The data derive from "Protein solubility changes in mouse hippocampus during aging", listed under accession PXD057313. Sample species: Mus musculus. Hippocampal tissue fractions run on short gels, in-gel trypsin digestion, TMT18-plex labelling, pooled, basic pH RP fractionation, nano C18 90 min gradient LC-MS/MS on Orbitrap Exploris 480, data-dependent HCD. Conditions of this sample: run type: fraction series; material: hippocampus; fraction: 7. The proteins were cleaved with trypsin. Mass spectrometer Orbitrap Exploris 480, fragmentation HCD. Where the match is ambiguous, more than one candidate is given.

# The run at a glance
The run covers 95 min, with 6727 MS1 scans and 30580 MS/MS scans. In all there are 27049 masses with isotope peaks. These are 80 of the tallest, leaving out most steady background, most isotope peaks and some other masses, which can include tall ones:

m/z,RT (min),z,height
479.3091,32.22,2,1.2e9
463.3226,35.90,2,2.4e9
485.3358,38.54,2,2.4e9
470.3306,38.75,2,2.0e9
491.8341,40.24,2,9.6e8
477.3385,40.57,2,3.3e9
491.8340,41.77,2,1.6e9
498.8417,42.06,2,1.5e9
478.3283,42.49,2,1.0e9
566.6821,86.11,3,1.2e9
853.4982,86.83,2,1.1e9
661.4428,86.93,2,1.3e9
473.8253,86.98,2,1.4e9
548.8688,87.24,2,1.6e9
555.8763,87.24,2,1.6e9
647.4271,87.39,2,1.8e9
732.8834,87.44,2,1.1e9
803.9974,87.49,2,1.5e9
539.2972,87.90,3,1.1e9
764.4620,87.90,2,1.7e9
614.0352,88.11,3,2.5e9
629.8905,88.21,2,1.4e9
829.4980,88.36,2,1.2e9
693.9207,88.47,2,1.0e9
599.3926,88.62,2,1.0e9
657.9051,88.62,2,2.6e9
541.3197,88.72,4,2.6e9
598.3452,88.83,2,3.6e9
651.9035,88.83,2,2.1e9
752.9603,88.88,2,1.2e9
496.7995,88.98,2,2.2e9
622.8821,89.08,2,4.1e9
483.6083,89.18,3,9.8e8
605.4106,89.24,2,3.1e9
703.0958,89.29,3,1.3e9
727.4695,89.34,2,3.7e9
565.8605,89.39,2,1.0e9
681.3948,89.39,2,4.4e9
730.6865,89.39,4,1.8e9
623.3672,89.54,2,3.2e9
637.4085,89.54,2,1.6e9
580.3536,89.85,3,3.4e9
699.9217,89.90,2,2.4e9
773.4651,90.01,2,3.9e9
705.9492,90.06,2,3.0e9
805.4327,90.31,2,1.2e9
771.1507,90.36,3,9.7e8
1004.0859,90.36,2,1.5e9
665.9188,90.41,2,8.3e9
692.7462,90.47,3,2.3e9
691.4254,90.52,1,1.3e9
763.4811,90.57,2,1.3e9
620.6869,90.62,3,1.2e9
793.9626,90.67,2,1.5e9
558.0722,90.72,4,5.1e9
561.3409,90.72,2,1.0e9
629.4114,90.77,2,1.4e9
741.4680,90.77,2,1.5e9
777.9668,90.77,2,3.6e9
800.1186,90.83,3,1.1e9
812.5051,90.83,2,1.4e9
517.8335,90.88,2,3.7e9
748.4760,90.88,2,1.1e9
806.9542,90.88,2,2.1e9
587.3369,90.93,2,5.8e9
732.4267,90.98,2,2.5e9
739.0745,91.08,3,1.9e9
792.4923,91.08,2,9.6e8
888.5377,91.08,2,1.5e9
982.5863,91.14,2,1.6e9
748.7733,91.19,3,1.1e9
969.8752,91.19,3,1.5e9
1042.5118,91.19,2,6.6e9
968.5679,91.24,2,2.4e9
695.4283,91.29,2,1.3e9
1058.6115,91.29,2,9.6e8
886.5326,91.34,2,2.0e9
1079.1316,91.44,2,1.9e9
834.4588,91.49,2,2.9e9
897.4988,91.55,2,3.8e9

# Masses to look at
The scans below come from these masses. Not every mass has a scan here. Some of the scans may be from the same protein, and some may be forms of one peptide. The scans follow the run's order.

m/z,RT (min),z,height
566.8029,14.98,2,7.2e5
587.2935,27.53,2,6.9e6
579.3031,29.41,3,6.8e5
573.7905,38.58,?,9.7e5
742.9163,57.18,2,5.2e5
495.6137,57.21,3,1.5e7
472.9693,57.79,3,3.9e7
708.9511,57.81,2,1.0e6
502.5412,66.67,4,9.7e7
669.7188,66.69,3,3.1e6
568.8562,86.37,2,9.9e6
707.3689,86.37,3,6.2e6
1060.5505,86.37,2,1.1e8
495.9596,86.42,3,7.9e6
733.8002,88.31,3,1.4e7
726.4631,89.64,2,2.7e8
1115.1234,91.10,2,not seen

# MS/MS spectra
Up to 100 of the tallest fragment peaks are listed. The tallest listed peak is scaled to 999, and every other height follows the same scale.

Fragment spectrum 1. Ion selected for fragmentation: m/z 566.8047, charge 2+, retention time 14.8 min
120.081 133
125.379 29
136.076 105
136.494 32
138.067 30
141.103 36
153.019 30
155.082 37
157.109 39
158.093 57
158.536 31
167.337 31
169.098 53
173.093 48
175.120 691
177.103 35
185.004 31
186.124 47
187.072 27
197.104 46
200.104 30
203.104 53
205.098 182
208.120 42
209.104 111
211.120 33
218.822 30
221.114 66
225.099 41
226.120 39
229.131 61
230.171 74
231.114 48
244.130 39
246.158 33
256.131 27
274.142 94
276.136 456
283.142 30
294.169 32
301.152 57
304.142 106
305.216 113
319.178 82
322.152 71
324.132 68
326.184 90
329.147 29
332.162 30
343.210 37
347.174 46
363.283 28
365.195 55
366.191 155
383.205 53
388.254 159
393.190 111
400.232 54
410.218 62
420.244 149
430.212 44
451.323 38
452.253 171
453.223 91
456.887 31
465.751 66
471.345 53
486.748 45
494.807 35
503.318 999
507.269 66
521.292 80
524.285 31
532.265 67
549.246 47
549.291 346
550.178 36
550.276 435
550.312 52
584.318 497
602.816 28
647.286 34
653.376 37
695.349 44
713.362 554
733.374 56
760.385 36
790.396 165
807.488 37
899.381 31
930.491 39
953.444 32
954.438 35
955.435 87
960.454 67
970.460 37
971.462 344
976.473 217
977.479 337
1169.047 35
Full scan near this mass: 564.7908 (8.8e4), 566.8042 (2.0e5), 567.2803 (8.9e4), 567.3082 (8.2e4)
Sequences that fit:
1. (+304.21)-DEPSGPAR (prob. 99%)
Protein: Ral GTPase-activating protein subunit alpha-1 (Ralgapa1, Q6GYP7)
Ions assigned: 175.120: y1 | 713.362: y7 | 584.318: y6 | 549.291: b2 | 790.396: b5 | 420.244: b1 | 305.216: whole tag | 326.184: y3-NH3 | 521.292: a2 | 229.131: y2-NH3 | 158.093: y1-NH3 | 733.374: b4 | 400.232: y4 | 383.205: y4-NH3 | 695.349: y7-H2O | 157.109: y1-H2O | 226.120: int GPA | 343.210: y3 | 246.158: y2

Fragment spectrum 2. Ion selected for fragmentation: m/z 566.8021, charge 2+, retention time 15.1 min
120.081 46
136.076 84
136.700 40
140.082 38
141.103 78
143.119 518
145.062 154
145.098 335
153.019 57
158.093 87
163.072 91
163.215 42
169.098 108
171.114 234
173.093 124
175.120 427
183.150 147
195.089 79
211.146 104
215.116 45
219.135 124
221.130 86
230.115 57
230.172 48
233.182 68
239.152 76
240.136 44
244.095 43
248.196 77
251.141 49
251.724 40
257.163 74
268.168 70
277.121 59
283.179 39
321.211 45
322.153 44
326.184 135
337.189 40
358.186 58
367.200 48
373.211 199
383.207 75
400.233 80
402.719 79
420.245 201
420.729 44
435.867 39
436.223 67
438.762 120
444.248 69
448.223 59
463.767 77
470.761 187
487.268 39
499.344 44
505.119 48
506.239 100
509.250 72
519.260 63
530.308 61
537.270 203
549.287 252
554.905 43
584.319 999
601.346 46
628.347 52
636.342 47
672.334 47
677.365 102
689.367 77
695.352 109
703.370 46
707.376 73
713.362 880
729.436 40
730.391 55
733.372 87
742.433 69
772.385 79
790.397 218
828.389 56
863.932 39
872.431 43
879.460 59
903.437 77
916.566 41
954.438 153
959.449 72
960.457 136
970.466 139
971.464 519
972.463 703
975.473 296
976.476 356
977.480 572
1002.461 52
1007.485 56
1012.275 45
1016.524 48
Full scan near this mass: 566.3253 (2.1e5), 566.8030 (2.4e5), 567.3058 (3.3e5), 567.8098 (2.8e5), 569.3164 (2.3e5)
Same precursor as scan 1 and at about the same time. Shared peaks include that scan's b1, b2, b4, b5, y1, y4, y6 and y7.
Sequences that fit:
1. (+304.21)-DEPSGPAR (prob. 98%)
Protein: Ral GTPase-activating protein subunit alpha-1 (Ralgapa1, Q6GYP7)
Ions assigned: 584.319: y6 | 713.362: y7 | 175.120: y1 | 549.287: b2 | 790.397: b5 | 420.245: b1 | 326.184: y3-NH3 | 695.352: y7-H2O | 158.093: y1-NH3 | 733.372: b4 | 400.233: y4 | 772.385: b5-H2O | 383.207: y4-NH3 | 487.268: y5

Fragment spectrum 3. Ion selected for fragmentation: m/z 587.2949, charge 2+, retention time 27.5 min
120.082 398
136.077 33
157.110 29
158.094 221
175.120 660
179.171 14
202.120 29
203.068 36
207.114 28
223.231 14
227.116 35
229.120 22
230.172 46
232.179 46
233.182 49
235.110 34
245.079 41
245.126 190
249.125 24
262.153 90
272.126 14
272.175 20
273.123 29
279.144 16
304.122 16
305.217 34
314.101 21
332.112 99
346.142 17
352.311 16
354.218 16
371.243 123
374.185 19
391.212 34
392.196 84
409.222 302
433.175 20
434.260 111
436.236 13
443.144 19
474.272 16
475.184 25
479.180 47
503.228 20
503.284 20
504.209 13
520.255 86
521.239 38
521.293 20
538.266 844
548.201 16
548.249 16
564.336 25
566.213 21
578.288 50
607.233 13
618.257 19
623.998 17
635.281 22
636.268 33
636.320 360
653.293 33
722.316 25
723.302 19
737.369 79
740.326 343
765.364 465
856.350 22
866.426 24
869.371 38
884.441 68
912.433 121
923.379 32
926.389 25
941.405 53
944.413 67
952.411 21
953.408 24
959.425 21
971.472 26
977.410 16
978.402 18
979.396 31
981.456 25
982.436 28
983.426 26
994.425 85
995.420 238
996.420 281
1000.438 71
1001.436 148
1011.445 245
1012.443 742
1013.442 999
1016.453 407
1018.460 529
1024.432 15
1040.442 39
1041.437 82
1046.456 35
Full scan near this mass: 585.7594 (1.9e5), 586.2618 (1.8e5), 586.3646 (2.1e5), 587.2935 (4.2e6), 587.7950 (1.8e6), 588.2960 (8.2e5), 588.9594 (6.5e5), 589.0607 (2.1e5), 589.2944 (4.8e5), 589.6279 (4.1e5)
Sequences that fit:
1. (+304.21)-ESDEFSR (prob. 99%)
Protein: Teneurin-2 (Tenm2, Q9WTS5)
Ions assigned: 538.266: y4 | 175.120: y1 | 765.364: b4 | 120.082: Imm-F | 636.320: b3 | 740.326: y6 | 409.222: y3 | 158.094: y1-NH3 | 245.126: y2-NH3 | 912.433: b5 | 434.260: b1 | 332.112: int SDE | 262.153: y2 | 520.255: y4-H2O | 392.196: y3-NH3 | 737.369: a4 | 884.441: a5 | 578.288: prec-H2O²⁺ | 479.180: int SDEF | 245.079: int DE | 521.239: y4-NH3 | 203.068: int SD | 235.110: int FS | 305.217: whole tag | 391.212: y3-H2O | 636.268: y5-NH3 | 653.293: y5 | 157.110: y1-H2O | 207.114: int FS-CO | 722.316: y6-H2O | 981.456: b6-H2O | 635.281: y5-H2O | 314.101: int SDE-H2O | 521.293: b2 | 503.284: b2-H2O | 723.302: y6-NH3

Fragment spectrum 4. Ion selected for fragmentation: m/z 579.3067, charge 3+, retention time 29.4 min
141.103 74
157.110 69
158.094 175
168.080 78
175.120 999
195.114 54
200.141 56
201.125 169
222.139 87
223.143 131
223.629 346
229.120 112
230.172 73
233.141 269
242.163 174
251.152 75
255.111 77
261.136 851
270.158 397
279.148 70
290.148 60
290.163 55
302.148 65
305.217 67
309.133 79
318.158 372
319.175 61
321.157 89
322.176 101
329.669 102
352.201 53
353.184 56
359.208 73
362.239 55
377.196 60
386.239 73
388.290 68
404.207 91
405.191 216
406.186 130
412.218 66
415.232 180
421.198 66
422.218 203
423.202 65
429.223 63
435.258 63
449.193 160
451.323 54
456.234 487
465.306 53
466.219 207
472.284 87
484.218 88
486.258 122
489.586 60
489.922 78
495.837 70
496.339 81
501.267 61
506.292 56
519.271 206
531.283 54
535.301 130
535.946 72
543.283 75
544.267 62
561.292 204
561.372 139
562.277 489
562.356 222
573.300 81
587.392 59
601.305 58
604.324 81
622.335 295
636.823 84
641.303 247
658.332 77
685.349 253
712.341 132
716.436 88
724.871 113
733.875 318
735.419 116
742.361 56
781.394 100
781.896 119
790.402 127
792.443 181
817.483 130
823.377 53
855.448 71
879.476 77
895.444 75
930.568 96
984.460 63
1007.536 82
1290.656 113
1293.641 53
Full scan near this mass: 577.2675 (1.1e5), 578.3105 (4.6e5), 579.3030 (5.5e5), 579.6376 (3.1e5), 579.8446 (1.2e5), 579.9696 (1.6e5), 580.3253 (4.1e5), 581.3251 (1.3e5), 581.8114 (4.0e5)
Sequences that fit:
1. (+42.01)-ARPPASLGSQAPDRDR (prob. 90%)
Protein: Protein C3orf33 homolog (Q8BN57)
Ions assigned: 175.120: y1 | 270.158: b2 | 223.629: y3²⁺ | 733.875: y14²⁺ | 622.335: b6 | 685.349: y13²⁺ | 641.303: y5-NH3 | 792.443: b8 | 158.094: y1-NH3 | 242.163: a2 | 712.341: y6-NH3 | 535.301: b5 | 781.896: b15²⁺ iso1 | 735.419: b7 | 1290.656: b13 | 724.871: y14-H2O²⁺ | 329.669: y5²⁺ | 781.394: b15²⁺ | 321.157: y5-NH3²⁺ | 484.218: int PDRD | 636.823: y12²⁺ | 1007.536: b10 | 604.324: b6-H2O | 573.300: prec-H2O³⁺ | 489.922: y14³⁺ iso1 | 879.476: b9 | 658.332: y5 | 359.208: b7-H2O²⁺ | 157.110: y1-H2O | 984.460: y9-NH3 | 290.148: y2 | 489.586: y14³⁺ | 601.305: y11²⁺ | 353.184: int PPAS

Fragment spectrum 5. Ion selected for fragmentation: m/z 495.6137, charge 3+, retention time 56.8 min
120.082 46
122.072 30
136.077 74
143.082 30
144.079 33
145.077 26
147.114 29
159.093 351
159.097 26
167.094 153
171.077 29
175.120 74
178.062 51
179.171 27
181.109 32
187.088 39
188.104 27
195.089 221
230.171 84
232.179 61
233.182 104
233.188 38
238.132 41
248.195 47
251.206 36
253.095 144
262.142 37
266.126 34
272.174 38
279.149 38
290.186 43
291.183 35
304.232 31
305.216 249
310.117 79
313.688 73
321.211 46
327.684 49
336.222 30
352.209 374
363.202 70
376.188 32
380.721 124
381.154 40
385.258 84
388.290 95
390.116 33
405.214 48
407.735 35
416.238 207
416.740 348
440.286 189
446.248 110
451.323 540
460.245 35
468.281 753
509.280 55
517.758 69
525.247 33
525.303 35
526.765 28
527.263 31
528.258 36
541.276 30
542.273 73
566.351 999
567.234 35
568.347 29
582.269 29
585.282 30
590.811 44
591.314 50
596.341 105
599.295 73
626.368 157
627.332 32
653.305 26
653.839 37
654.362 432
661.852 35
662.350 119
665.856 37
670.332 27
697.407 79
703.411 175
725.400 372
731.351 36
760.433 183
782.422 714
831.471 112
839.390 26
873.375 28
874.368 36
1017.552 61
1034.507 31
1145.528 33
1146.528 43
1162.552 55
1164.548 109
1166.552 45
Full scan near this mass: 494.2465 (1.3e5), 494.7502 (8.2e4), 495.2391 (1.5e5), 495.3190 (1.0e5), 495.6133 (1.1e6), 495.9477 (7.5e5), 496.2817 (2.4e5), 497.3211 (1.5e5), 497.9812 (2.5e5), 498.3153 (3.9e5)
Sequences that fit:
1. (+304.21)-YWAGHDK(+304.21) (prob. 99%)
Protein: Contactin-1 (Cntn1, P12960)
Ions assigned: 566.351: y2 | 468.281: b1 | 782.422: b4 | 451.323: y1 | 654.362: b2 | 352.209: y3²⁺ | 725.400: b3 | 159.093: Imm-W | 305.216: whole tag | 195.089: int GH | 416.238: y5²⁺ | 440.286: a1 | 760.433: y4 | 703.411: y3 | 626.368: a2 | 167.094: int GH-CO | 253.095: int HD | 380.721: y4²⁺ | 831.471: y5 | 697.407: a3 | 310.117: int GHD | 136.077: Imm-Y | 517.758: b6²⁺ | 1017.552: y6 | 509.280: y6²⁺ | 381.154: int AGHD | 460.245: b5²⁺ | 266.126: int AGH | 1034.507: b6

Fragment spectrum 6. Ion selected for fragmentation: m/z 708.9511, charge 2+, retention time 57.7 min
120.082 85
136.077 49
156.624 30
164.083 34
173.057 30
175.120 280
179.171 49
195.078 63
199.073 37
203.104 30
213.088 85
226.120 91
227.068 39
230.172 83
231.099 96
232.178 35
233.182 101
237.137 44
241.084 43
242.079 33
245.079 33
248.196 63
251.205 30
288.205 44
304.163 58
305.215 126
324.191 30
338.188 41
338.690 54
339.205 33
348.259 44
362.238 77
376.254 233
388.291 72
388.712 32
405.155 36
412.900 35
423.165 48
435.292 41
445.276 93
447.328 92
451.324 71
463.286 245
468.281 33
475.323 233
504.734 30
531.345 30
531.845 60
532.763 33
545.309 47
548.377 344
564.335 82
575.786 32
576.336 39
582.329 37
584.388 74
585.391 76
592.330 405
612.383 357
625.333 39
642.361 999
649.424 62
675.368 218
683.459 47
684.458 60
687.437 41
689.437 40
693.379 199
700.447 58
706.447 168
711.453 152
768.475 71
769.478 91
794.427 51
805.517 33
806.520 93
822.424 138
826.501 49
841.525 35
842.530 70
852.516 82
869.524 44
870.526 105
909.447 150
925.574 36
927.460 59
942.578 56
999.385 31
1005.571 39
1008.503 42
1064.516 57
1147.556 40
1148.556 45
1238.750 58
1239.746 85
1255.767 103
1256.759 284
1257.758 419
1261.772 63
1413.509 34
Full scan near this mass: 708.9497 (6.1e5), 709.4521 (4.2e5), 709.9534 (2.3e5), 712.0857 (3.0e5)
Sequences that fit:
1. (+304.21)-GLHVGTPK(+304.21) (prob. 99%)
Protein: AP-3 complex subunit beta-2 (Ap3b2, Q9JME5)
Ions assigned: 612.383: b3 | 548.377: y2 | 475.323: b2 | 706.447: y4 | 711.453: b4 | 305.215: whole tag | 447.328: a2 | 362.238: b1 | 584.388: a3 | 451.324: y1 | 768.475: b5 | 649.424: y3 | 942.578: y6 | 683.459: a4 | 869.524: b6 | 841.525: a6 | 805.517: y5 | 531.345: y2-NH3

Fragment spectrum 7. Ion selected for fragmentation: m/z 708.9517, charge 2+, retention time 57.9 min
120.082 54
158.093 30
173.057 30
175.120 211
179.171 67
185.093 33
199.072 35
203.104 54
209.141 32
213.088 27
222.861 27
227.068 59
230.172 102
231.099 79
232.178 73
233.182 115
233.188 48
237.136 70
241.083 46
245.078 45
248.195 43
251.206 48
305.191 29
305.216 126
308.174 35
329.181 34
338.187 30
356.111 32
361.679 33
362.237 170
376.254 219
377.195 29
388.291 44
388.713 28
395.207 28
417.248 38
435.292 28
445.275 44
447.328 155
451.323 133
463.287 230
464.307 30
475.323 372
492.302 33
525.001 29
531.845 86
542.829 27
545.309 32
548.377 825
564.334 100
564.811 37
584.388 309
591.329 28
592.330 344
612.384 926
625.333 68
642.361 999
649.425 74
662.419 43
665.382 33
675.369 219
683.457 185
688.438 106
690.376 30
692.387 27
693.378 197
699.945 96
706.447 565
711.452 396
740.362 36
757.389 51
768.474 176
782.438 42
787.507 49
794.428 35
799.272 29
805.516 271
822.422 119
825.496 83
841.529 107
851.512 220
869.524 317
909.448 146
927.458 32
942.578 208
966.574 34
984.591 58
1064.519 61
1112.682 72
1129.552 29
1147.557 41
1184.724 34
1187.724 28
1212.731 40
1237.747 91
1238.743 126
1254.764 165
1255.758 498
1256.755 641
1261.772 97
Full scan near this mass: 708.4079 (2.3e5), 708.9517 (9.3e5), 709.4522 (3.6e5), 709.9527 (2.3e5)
Same precursor as scan 6 and at about the same time. The peaks in common include that scan's b5, b6, y1, y2, y3, y4, y5 and y6.
Sequences that fit:
1. (+304.21)-GLHVGTPK(+304.21) (prob. 99%)
Protein: AP-3 complex subunit beta-2 (Ap3b2, Q9JME5)
Ions assigned: 612.384: b3 | 548.377: y2 | 706.447: y4 | 711.452: b4 | 475.323: b2 | 869.524: b6 | 584.388: a3 | 805.516: y5 | 851.512: b6-H2O | 942.578: y6 | 683.457: a4 | 768.474: b5 | 362.237: b1 | 447.328: a2 | 451.323: y1 | 305.216: whole tag | 841.529: a6 | 688.438: y4-H2O | 699.945: prec-H2O²⁺ | 649.425: y3 | 237.136: int HV | 787.507: y5-H2O | 966.574: b7 | 209.141: int HV-CO | 395.207: int HVGT

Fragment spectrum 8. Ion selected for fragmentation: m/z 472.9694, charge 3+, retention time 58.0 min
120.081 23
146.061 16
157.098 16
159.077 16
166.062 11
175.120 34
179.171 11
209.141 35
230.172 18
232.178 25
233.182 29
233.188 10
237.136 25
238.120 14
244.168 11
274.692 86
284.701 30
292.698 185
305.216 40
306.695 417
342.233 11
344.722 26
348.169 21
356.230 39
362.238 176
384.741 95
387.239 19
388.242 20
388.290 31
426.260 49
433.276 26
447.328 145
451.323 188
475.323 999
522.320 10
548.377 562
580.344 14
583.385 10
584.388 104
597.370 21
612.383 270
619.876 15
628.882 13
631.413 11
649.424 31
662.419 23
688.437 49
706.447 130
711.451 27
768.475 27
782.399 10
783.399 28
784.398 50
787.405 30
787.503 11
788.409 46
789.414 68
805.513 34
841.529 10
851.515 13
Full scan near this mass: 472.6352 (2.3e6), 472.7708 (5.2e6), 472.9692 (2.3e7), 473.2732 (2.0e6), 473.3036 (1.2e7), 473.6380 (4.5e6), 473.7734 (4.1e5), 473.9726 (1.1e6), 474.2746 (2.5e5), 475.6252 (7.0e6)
Same neutral mass as scan 6, at another charge and at about the same time. Recurring here: that scan's b3, b4, b5, y1, y2, y3, y4 and y5.
Sequences that fit:
1. (+304.21)-GLHVGTPK(+304.21) (prob. 99%)
Protein: AP-3 complex subunit beta-2 (Ap3b2, Q9JME5)
Ions assigned: 475.323: b2 | 548.377: y2 | 306.695: b3²⁺ | 612.383: b3 | 451.323: y1 | 362.238: b1 | 447.328: a2 | 706.447: y4 | 584.388: a3 | 384.741: b5²⁺ | 274.692: y2²⁺ | 426.260: b6-H2O²⁺ | 688.437: y4-H2O | 305.216: whole tag | 356.230: b4²⁺ | 209.141: int HV-CO | 805.513: y5 | 649.424: y3 | 711.451: b4 | 768.475: b5 | 344.722: y4-H2O²⁺ | 237.136: int HV | 157.098: int VG | 159.077: int GT | 851.515: b6-H2O | 787.503: y5-H2O | 631.413: y3-H2O

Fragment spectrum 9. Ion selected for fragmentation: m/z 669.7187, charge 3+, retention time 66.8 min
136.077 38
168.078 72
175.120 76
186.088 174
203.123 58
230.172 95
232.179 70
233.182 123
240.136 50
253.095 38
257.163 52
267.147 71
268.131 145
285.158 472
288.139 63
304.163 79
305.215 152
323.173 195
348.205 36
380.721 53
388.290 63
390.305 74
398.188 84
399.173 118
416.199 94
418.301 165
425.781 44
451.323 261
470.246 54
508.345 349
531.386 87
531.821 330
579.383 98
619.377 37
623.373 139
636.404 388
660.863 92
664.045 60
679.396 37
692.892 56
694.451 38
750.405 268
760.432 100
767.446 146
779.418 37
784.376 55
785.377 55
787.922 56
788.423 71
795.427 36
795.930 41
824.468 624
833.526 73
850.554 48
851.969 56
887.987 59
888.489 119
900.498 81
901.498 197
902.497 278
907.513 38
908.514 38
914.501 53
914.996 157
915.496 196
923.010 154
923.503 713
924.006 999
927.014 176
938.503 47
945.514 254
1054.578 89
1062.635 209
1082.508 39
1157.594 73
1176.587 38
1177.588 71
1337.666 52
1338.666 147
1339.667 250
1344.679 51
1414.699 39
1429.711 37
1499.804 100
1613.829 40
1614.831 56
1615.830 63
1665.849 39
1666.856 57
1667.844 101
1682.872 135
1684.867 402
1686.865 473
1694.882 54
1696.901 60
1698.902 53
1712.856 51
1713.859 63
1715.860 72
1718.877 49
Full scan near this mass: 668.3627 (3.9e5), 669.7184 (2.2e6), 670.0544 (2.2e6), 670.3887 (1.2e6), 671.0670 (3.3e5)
Sequences that fit:
1. (+304.21)-ILYRPDGQHDGK(+304.21) (prob. 99%)
Protein: Contactin-1 (Cntn1, P12960)
Ions assigned: 508.345: y2 | 531.821: b6²⁺ | 750.405: b10²⁺ | 451.323: y1 | 945.514: y6 | 1062.635: b6 | 418.301: b1 | 305.215: whole tag | 623.373: y3 | 888.489: y5 | 1499.804: b10 | 760.432: y4 | 531.386: b2 | 390.305: a1 | 833.526: b4-NH3 | 1157.594: y8 | 664.045: prec-NH3³⁺ | 692.892: b9²⁺ | 380.721: y4²⁺ | 850.554: b4 | 425.781: b4²⁺ | 795.930: y11²⁺ iso1 | 694.451: b3 | 136.077: Imm-Y | 795.427: y11²⁺

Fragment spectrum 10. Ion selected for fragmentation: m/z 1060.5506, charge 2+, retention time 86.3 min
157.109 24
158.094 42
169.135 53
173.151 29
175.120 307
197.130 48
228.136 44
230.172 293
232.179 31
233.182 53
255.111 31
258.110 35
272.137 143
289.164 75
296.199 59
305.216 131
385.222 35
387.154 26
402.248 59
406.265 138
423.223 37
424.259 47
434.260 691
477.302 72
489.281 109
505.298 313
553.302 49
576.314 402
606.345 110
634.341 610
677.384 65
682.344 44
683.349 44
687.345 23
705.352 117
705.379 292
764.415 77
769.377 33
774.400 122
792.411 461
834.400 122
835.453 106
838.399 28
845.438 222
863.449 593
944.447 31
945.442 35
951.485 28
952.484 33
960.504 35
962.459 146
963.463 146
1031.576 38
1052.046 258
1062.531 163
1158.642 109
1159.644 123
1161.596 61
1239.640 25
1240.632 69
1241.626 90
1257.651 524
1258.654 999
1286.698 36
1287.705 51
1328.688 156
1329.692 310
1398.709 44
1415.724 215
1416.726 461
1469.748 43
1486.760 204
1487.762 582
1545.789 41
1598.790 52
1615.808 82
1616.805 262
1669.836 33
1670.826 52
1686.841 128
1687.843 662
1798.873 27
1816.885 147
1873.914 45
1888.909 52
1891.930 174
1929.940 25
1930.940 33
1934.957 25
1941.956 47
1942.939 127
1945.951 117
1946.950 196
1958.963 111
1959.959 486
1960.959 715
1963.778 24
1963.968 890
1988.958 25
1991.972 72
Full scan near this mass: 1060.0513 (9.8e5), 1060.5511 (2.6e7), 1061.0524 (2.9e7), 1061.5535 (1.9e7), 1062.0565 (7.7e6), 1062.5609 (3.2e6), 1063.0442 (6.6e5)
Sequences that fit:
1. (+304.21)-EAEASAPVVQEESSINR (prob. 99%)
Protein: PHD finger protein 24 (Phf24, Q80TL4)
Ions assigned: 434.260: b1 | 634.341: b3 | 863.449: b6 | 1257.651: y11 | 792.411: b5 | 576.314: y5 | 505.298: b2 | 175.120: y1 | 705.379: b4 | 1052.046: prec-NH3²⁺ | 845.438: b6-H2O | 1486.760: y14 | 1328.688: y12 | 963.463: y8 iso1 | 962.459: y8 | 272.137: y2-NH3 | 406.265: a1 | 305.216: whole tag | 1686.841: y16 | 1159.644: b9 iso1 | 774.400: b5-H2O | 834.400: y7 | 705.352: y6 | 606.345: a3 | 1158.642: b9 | 489.281: y4 | 835.453: a6 | 1241.626: y11-NH3 iso1 | 1615.808: y15 | 764.415: a5 | 289.164: y2 | 477.302: a2 | 1240.632: y11-NH3 | 677.384: a4 | 296.199: int PVV | 402.248: y3 | 169.135: int PV-CO | 1598.790: y15-NH3 | 1287.705: b10 iso1 | 553.302: int PVVQE | 197.130: int PV | 424.259: int PVVQ | 682.344: int PVVQEE | 228.136: int VQ | 1398.709: b11-NH3 | 158.094: y1-NH3 | 1286.698: b10 | 945.442: y8-NH3 | 960.504: b7 | 385.222: y3-NH3 | 258.110: int QE | 944.447: y8-H2O | 387.154: int QEE | 1239.640: y11-H2O | 157.109: y1-H2O | 687.345: y6-H2O

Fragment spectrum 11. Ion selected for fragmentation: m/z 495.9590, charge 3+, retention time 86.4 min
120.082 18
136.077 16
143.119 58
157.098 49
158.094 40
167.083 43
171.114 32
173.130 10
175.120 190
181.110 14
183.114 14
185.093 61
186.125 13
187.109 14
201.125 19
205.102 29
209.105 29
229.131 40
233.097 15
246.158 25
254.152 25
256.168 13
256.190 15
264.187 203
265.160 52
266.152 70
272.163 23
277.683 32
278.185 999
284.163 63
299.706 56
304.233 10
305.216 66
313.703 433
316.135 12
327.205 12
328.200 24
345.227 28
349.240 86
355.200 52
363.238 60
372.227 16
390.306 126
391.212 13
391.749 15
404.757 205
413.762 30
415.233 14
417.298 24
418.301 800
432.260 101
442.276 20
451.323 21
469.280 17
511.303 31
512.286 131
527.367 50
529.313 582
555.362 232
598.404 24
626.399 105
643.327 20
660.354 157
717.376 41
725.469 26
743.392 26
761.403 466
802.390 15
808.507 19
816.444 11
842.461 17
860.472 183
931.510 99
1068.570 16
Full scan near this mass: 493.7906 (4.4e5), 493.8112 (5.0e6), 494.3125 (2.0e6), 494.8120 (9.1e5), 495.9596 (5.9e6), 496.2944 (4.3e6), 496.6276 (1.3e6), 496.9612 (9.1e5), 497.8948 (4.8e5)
Sequences that fit:
1. (+304.21)-LHAVTMPSVAR (prob. 99%)
Protein: Teneurin-2 (Tenm2, Q9WTS5)
Ions assigned: 278.185: b2²⁺ | 418.301: b1 | 529.313: y5 | 761.403: y7 | 313.703: b3²⁺ | 555.362: b2 | 404.757: b5-H2O²⁺ | 175.120: y1 | 860.472: y8 | 660.354: y6 | 512.286: y5-NH3 | 390.306: a1 | 626.399: b3 | 432.260: y4 | 931.510: y9 | 266.152: int PSV-H2O | 305.216: whole tag | 284.163: int PSV | 185.093: int PS | 363.238: b4²⁺ | 143.119: int AV-CO | 265.160: y5²⁺ | 355.200: int PSVA | 527.367: a2 | 157.098: int PS-CO | 167.083: int PS-H2O | 158.094: y1-NH3 | 229.131: y2-NH3 | 171.114: int AV | 511.303: y5-H2O | 413.762: b5²⁺ | 209.105: int HA | 205.102: int TM-CO | 345.227: y3 | 743.392: y7-H2O | 725.469: b4 | 254.152: int AVT-H2O | 246.158: y2 | 598.404: a3 | 328.200: y3-NH3 | 272.163: int AVT | 643.327: y6-NH3 | 201.125: int VT | 808.507: b5-H2O | 842.461: y8-H2O | 1068.570: y10 | 233.097: int TM | 181.110: int HA-CO | 415.233: y4-NH3 | 183.114: int VT-H2O | 187.109: int SV | 316.135: int MPS | 173.130: int VT-CO

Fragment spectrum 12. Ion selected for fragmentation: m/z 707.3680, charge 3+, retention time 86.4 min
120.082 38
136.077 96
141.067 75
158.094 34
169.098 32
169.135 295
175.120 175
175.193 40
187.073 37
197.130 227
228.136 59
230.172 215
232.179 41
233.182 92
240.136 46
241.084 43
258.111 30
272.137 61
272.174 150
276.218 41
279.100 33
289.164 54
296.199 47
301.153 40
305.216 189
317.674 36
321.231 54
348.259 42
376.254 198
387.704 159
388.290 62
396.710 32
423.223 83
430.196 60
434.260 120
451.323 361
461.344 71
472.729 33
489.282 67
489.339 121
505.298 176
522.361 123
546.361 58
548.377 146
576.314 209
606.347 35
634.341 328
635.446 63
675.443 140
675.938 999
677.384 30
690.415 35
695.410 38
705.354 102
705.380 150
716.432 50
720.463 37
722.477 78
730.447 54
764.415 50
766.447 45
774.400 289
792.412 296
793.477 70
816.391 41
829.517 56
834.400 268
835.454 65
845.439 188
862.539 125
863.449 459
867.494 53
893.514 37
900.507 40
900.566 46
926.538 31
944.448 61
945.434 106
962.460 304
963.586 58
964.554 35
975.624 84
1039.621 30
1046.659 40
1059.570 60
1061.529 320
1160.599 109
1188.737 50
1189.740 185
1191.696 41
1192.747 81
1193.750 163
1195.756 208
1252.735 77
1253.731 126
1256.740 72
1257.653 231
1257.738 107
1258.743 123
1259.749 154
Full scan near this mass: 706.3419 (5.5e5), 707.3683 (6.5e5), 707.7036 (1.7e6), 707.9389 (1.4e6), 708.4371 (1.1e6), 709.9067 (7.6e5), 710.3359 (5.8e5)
Same neutral mass as scan 10, in a different charge state and at about the same time. Recurring here: scan 10's y1, y2, y4, y5, y6, y7, y8 and y11.
Sequences that fit:
1. (+304.21)-EAEASAPVVQEESSINR (prob. 99%)
Protein: PHD finger protein 24 (Phf24, Q80TL4)
Ions assigned: 863.449: b6 | 634.341: b3 | 1061.529: y9 | 962.460: y8 | 792.412: b5 | 774.400: b5-H2O | 834.400: y7 | 1257.653: y11 | 576.314: y5 | 305.216: whole tag | 845.439: b6-H2O | 505.298: b2 | 175.120: y1 | 705.380: b4 | 434.260: b1 | 1160.599: y10 | 945.434: y8-NH3 | 705.354: y6 | 489.282: y4 | 835.454: a6 | 272.137: y2-NH3 | 944.448: y8-H2O | 1059.570: b8 | 289.164: y2 | 764.415: a5 | 296.199: int PVV | 816.391: y7-H2O | 606.347: a3 | 158.094: y1-NH3 | 472.729: y8-H2O²⁺ | 677.384: a4
Likely co-fragmented peptide: (+304.21)-AIGM(+15.99)SLAK(+304.21), charge 2, m/z 707.94; its peaks: 451.323: y1 | 489.339: b2 | 522.361: y2 | 546.361: b3 | 635.446: y3 | 722.477: y4 | 893.514: b6 | 926.538: y6 | 964.554: b7 | 1039.621: y7

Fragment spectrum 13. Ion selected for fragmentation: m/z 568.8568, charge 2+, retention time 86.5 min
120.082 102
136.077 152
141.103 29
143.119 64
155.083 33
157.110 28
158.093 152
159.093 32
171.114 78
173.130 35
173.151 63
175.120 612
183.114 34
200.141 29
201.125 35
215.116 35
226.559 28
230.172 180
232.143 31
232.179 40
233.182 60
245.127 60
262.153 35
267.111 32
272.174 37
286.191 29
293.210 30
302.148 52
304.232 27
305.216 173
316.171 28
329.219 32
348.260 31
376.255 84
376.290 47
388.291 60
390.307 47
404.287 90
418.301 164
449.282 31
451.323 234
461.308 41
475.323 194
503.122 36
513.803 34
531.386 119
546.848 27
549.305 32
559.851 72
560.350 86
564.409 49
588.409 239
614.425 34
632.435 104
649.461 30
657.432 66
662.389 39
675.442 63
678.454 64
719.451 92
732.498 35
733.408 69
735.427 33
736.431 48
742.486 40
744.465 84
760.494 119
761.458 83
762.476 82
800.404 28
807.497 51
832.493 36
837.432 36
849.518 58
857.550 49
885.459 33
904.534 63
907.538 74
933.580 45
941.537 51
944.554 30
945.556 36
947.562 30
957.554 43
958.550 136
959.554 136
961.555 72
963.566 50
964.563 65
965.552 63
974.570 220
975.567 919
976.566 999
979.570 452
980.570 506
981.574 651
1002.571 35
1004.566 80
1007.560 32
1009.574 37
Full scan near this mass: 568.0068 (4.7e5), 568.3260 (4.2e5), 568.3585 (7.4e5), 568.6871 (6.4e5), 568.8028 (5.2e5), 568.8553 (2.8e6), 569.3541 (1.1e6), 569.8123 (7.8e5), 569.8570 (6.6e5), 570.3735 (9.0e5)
Sequences that fit:
1. (+304.21)-AVLSSLSR (prob. 99%)
Protein: HECT domain E3 ubiquitin protein ligase 4 (Hectd4, E9Q2E4)
Ions assigned: 175.120: y1 | 588.409: b3 | 475.323: b2 | 305.216: whole tag | 158.093: y1-NH3 | 560.350: prec-H2O²⁺ iso1 | 744.465: b5-H2O | 376.255: b1 | 761.458: y7 | 762.476: b5 | 559.851: prec-H2O²⁺ | 657.432: b4-H2O | 675.442: b4 | 245.127: y2-NH3 | 857.550: b6-H2O | 662.389: y6 | 262.153: y2 | 549.305: y5 | 348.260: a1 | 157.110: y1-H2O
Likely co-fragmented peptide: (+304.21)-LLTQHENIK(+304.21), charge 3, m/z 568.69; its peaks: 451.323: y1 | 531.386: b2 | 564.409: y2 | 632.435: b3 | 678.454: y3 | 760.494: b4 | 807.497: y4 | 944.554: y5

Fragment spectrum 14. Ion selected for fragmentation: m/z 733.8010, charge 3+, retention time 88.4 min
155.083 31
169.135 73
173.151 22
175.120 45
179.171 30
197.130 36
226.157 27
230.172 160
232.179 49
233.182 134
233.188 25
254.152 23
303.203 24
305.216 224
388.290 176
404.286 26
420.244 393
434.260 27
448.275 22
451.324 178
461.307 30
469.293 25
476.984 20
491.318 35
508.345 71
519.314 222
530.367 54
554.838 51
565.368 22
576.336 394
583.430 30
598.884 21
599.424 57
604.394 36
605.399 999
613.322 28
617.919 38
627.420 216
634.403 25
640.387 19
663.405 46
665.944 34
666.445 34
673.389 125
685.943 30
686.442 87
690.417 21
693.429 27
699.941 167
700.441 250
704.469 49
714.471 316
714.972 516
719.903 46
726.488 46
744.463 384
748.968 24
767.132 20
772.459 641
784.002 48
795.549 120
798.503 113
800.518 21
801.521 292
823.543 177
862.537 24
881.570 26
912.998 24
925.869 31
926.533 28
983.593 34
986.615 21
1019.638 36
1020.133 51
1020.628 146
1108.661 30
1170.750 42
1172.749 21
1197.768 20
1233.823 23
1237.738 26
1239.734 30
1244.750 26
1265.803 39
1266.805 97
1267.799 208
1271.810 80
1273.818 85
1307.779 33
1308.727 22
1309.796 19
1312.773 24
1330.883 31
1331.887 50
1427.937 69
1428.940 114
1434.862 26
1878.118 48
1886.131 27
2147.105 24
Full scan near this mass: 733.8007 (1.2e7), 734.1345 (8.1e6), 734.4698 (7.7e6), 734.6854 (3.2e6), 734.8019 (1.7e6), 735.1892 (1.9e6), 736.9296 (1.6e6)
Sequences that fit:
1. (+304.21)-DVGPVPPK(+304.21)PVPGK(+304.21) (prob. 99%)
Protein: Disks large homolog 3 (Dlg3, P70175)
Ions assigned: 605.399: y3 | 772.459: b5 | 714.972: y8²⁺ iso1 | 576.336: b3 | 420.244: b1 | 744.463: a5 | 714.471: y8²⁺ | 801.521: y5 | 700.441: b8²⁺ iso1 | 305.216: whole tag | 519.314: b2 | 627.420: int PPK(+304.21) | 451.324: y1 | 823.543: int PVPPK(+304.21) | 699.941: b8²⁺ | 673.389: b4 | 1428.940: y8 iso1 | 169.135: int PV-CO | 508.345: y2 | 1427.937: y8 | 530.367: int PK(+304.21) | 704.469: y4 | 726.488: int VPPK(+304.21) | 197.130: int PV | 491.318: a2 | 666.445: y7²⁺ iso1 | 665.944: y7²⁺ | 1330.883: y7 | 155.083: int GP | 303.203: y3²⁺ | 254.152: int VGP | 1233.823: y6

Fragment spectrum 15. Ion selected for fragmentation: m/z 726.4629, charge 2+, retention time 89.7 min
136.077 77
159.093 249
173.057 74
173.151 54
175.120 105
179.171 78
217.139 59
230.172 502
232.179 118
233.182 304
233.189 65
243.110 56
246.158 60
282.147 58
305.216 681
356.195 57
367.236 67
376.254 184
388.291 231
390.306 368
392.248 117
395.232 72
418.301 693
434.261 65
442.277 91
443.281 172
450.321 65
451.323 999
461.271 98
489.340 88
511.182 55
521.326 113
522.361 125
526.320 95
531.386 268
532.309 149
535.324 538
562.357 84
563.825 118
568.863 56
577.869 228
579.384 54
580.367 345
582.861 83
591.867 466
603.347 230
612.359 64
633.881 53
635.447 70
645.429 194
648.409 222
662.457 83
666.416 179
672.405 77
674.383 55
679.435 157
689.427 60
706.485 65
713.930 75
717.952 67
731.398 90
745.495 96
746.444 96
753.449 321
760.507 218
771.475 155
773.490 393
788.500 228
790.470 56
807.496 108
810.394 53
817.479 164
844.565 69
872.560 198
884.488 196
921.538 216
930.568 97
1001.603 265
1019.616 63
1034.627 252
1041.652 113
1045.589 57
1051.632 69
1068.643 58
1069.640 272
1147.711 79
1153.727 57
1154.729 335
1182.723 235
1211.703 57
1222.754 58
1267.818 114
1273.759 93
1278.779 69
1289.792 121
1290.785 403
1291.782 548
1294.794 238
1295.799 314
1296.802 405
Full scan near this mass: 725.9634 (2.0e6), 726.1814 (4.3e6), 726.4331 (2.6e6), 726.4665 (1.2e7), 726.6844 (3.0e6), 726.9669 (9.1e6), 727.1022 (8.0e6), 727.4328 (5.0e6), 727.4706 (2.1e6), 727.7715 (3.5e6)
Sequences that fit:
1. (+304.21)-ILNQVEK(+304.21) (prob. 98%)
Protein: Rap guanine nucleotide exchange factor 2 (Rapgef2, Q8CHG7)
Ions assigned: 451.323: y1 | 418.301: b1 | 305.216: whole tag | 773.490: b4 | 390.306: a1 | 580.367: y2 | 531.386: b2 | 1001.603: b6 | 1034.627: y6 | 921.538: y5 | 872.560: b5 | 645.429: b3 | 679.435: y3 | 807.496: y4 | 461.271: y5²⁺ | 745.495: a4 | 562.357: y2-H2O | 844.565: a5 | 717.952: prec-NH3²⁺ | 356.195: int LNQ | 790.470: y4-NH3

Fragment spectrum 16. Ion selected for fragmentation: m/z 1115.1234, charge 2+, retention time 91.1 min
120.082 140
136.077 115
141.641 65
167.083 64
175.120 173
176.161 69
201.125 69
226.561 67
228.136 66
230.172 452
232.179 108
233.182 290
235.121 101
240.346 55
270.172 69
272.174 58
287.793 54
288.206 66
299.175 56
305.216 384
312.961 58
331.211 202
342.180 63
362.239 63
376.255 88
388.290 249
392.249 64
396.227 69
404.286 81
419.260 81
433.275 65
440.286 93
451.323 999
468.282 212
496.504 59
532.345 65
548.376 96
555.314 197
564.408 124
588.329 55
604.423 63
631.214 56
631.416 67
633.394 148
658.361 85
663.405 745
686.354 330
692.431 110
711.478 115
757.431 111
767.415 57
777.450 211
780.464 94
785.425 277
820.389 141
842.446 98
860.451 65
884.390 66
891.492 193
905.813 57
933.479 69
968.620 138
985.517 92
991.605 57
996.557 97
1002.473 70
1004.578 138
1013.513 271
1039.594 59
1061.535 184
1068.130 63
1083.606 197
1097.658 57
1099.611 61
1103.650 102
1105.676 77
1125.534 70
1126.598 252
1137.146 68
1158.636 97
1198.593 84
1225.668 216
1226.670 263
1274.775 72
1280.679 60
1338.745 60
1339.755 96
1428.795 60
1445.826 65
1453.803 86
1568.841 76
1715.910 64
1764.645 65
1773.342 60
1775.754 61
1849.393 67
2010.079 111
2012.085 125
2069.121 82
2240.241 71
Sequences that fit:
1. (+304.21)-YSMVGGNLVINNPDK(+304.21) (prob. 99%)
Protein: Contactin-1 (Cntn1, P12960)
Ions assigned: 451.323: y1 | 663.405: y3 | 305.216: whole tag | 686.354: b3 | 785.425: b4 | 1013.513: b7 | 1226.670: b9 iso1 | 1126.598: b8 | 1225.668: b9 | 468.282: b1 | 777.450: y4 | 555.314: b2 | 891.492: y5 | 1004.578: y6 | 136.077: Imm-Y | 757.431: a4 | 1103.650: y7 | 842.446: b5 | 1339.755: b10 iso1 | 440.286: a1 | 985.517: a7 | 658.361: a3 | 342.180: int INN | 1338.745: b10 | 767.415: b4-H2O

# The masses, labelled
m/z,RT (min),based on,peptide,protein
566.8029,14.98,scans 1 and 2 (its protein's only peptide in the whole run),(+304.21)-DEPSGPAR,Ralgapa1 (rests on one peptide)
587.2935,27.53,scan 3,(+304.21)-ESDEFSR,Tenm2
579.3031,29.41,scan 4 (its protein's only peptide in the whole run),(+42.01)-ARPPASLGSQAPDRDR,Protein C3orf33 homolog (Q8BN57) (rests on one peptide)
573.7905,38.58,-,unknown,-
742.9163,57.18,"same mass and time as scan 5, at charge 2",(+304.21)-YWAGHDK(+304.21),Cntn1
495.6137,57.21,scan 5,(+304.21)-YWAGHDK(+304.21),Cntn1
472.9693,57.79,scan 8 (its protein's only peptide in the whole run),(+304.21)-GLHVGTPK(+304.21),Ap3b2 (rests on one peptide)
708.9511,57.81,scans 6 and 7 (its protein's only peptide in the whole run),(+304.21)-GLHVGTPK(+304.21),Ap3b2 (rests on one peptide)
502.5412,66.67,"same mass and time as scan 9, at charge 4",(+304.21)-ILYRPDGQHDGK(+304.21),Cntn1
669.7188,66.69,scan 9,(+304.21)-ILYRPDGQHDGK(+304.21),Cntn1
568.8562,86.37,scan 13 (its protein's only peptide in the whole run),(+304.21)-AVLSSLSR,Hectd4 (rests on one peptide)
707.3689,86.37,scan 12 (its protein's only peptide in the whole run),(+304.21)-EAEASAPVVQEESSINR,Phf24 (rests on one peptide)
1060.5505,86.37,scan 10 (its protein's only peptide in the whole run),(+304.21)-EAEASAPVVQEESSINR,Phf24 (rests on one peptide)
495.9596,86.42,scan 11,(+304.21)-LHAVTMPSVAR,Tenm2
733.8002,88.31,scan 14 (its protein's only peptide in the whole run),(+304.21)-DVGPVPPK(+304.21)PVPGK(+304.21),Dlg3 (rests on one peptide)
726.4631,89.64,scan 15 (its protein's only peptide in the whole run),(+304.21)-ILNQVEK(+304.21),Rapgef2 (rests on one peptide)
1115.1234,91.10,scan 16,(+304.21)-YSMVGGNLVINNPDK(+304.21),Cntn1

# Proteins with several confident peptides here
- Scans 3 and 11: 2 peptides of Teneurin-2 (Tenm2, Q9WTS5). These scans cover residues 68-74 and 1951-1961 of its 2764 residues.
- Scans 5, 9 and 16: 3 peptides of Contactin-1 (Cntn1, P12960). These scans cover residues 91-105, 846-852 and 944-955 of its 1020 residues.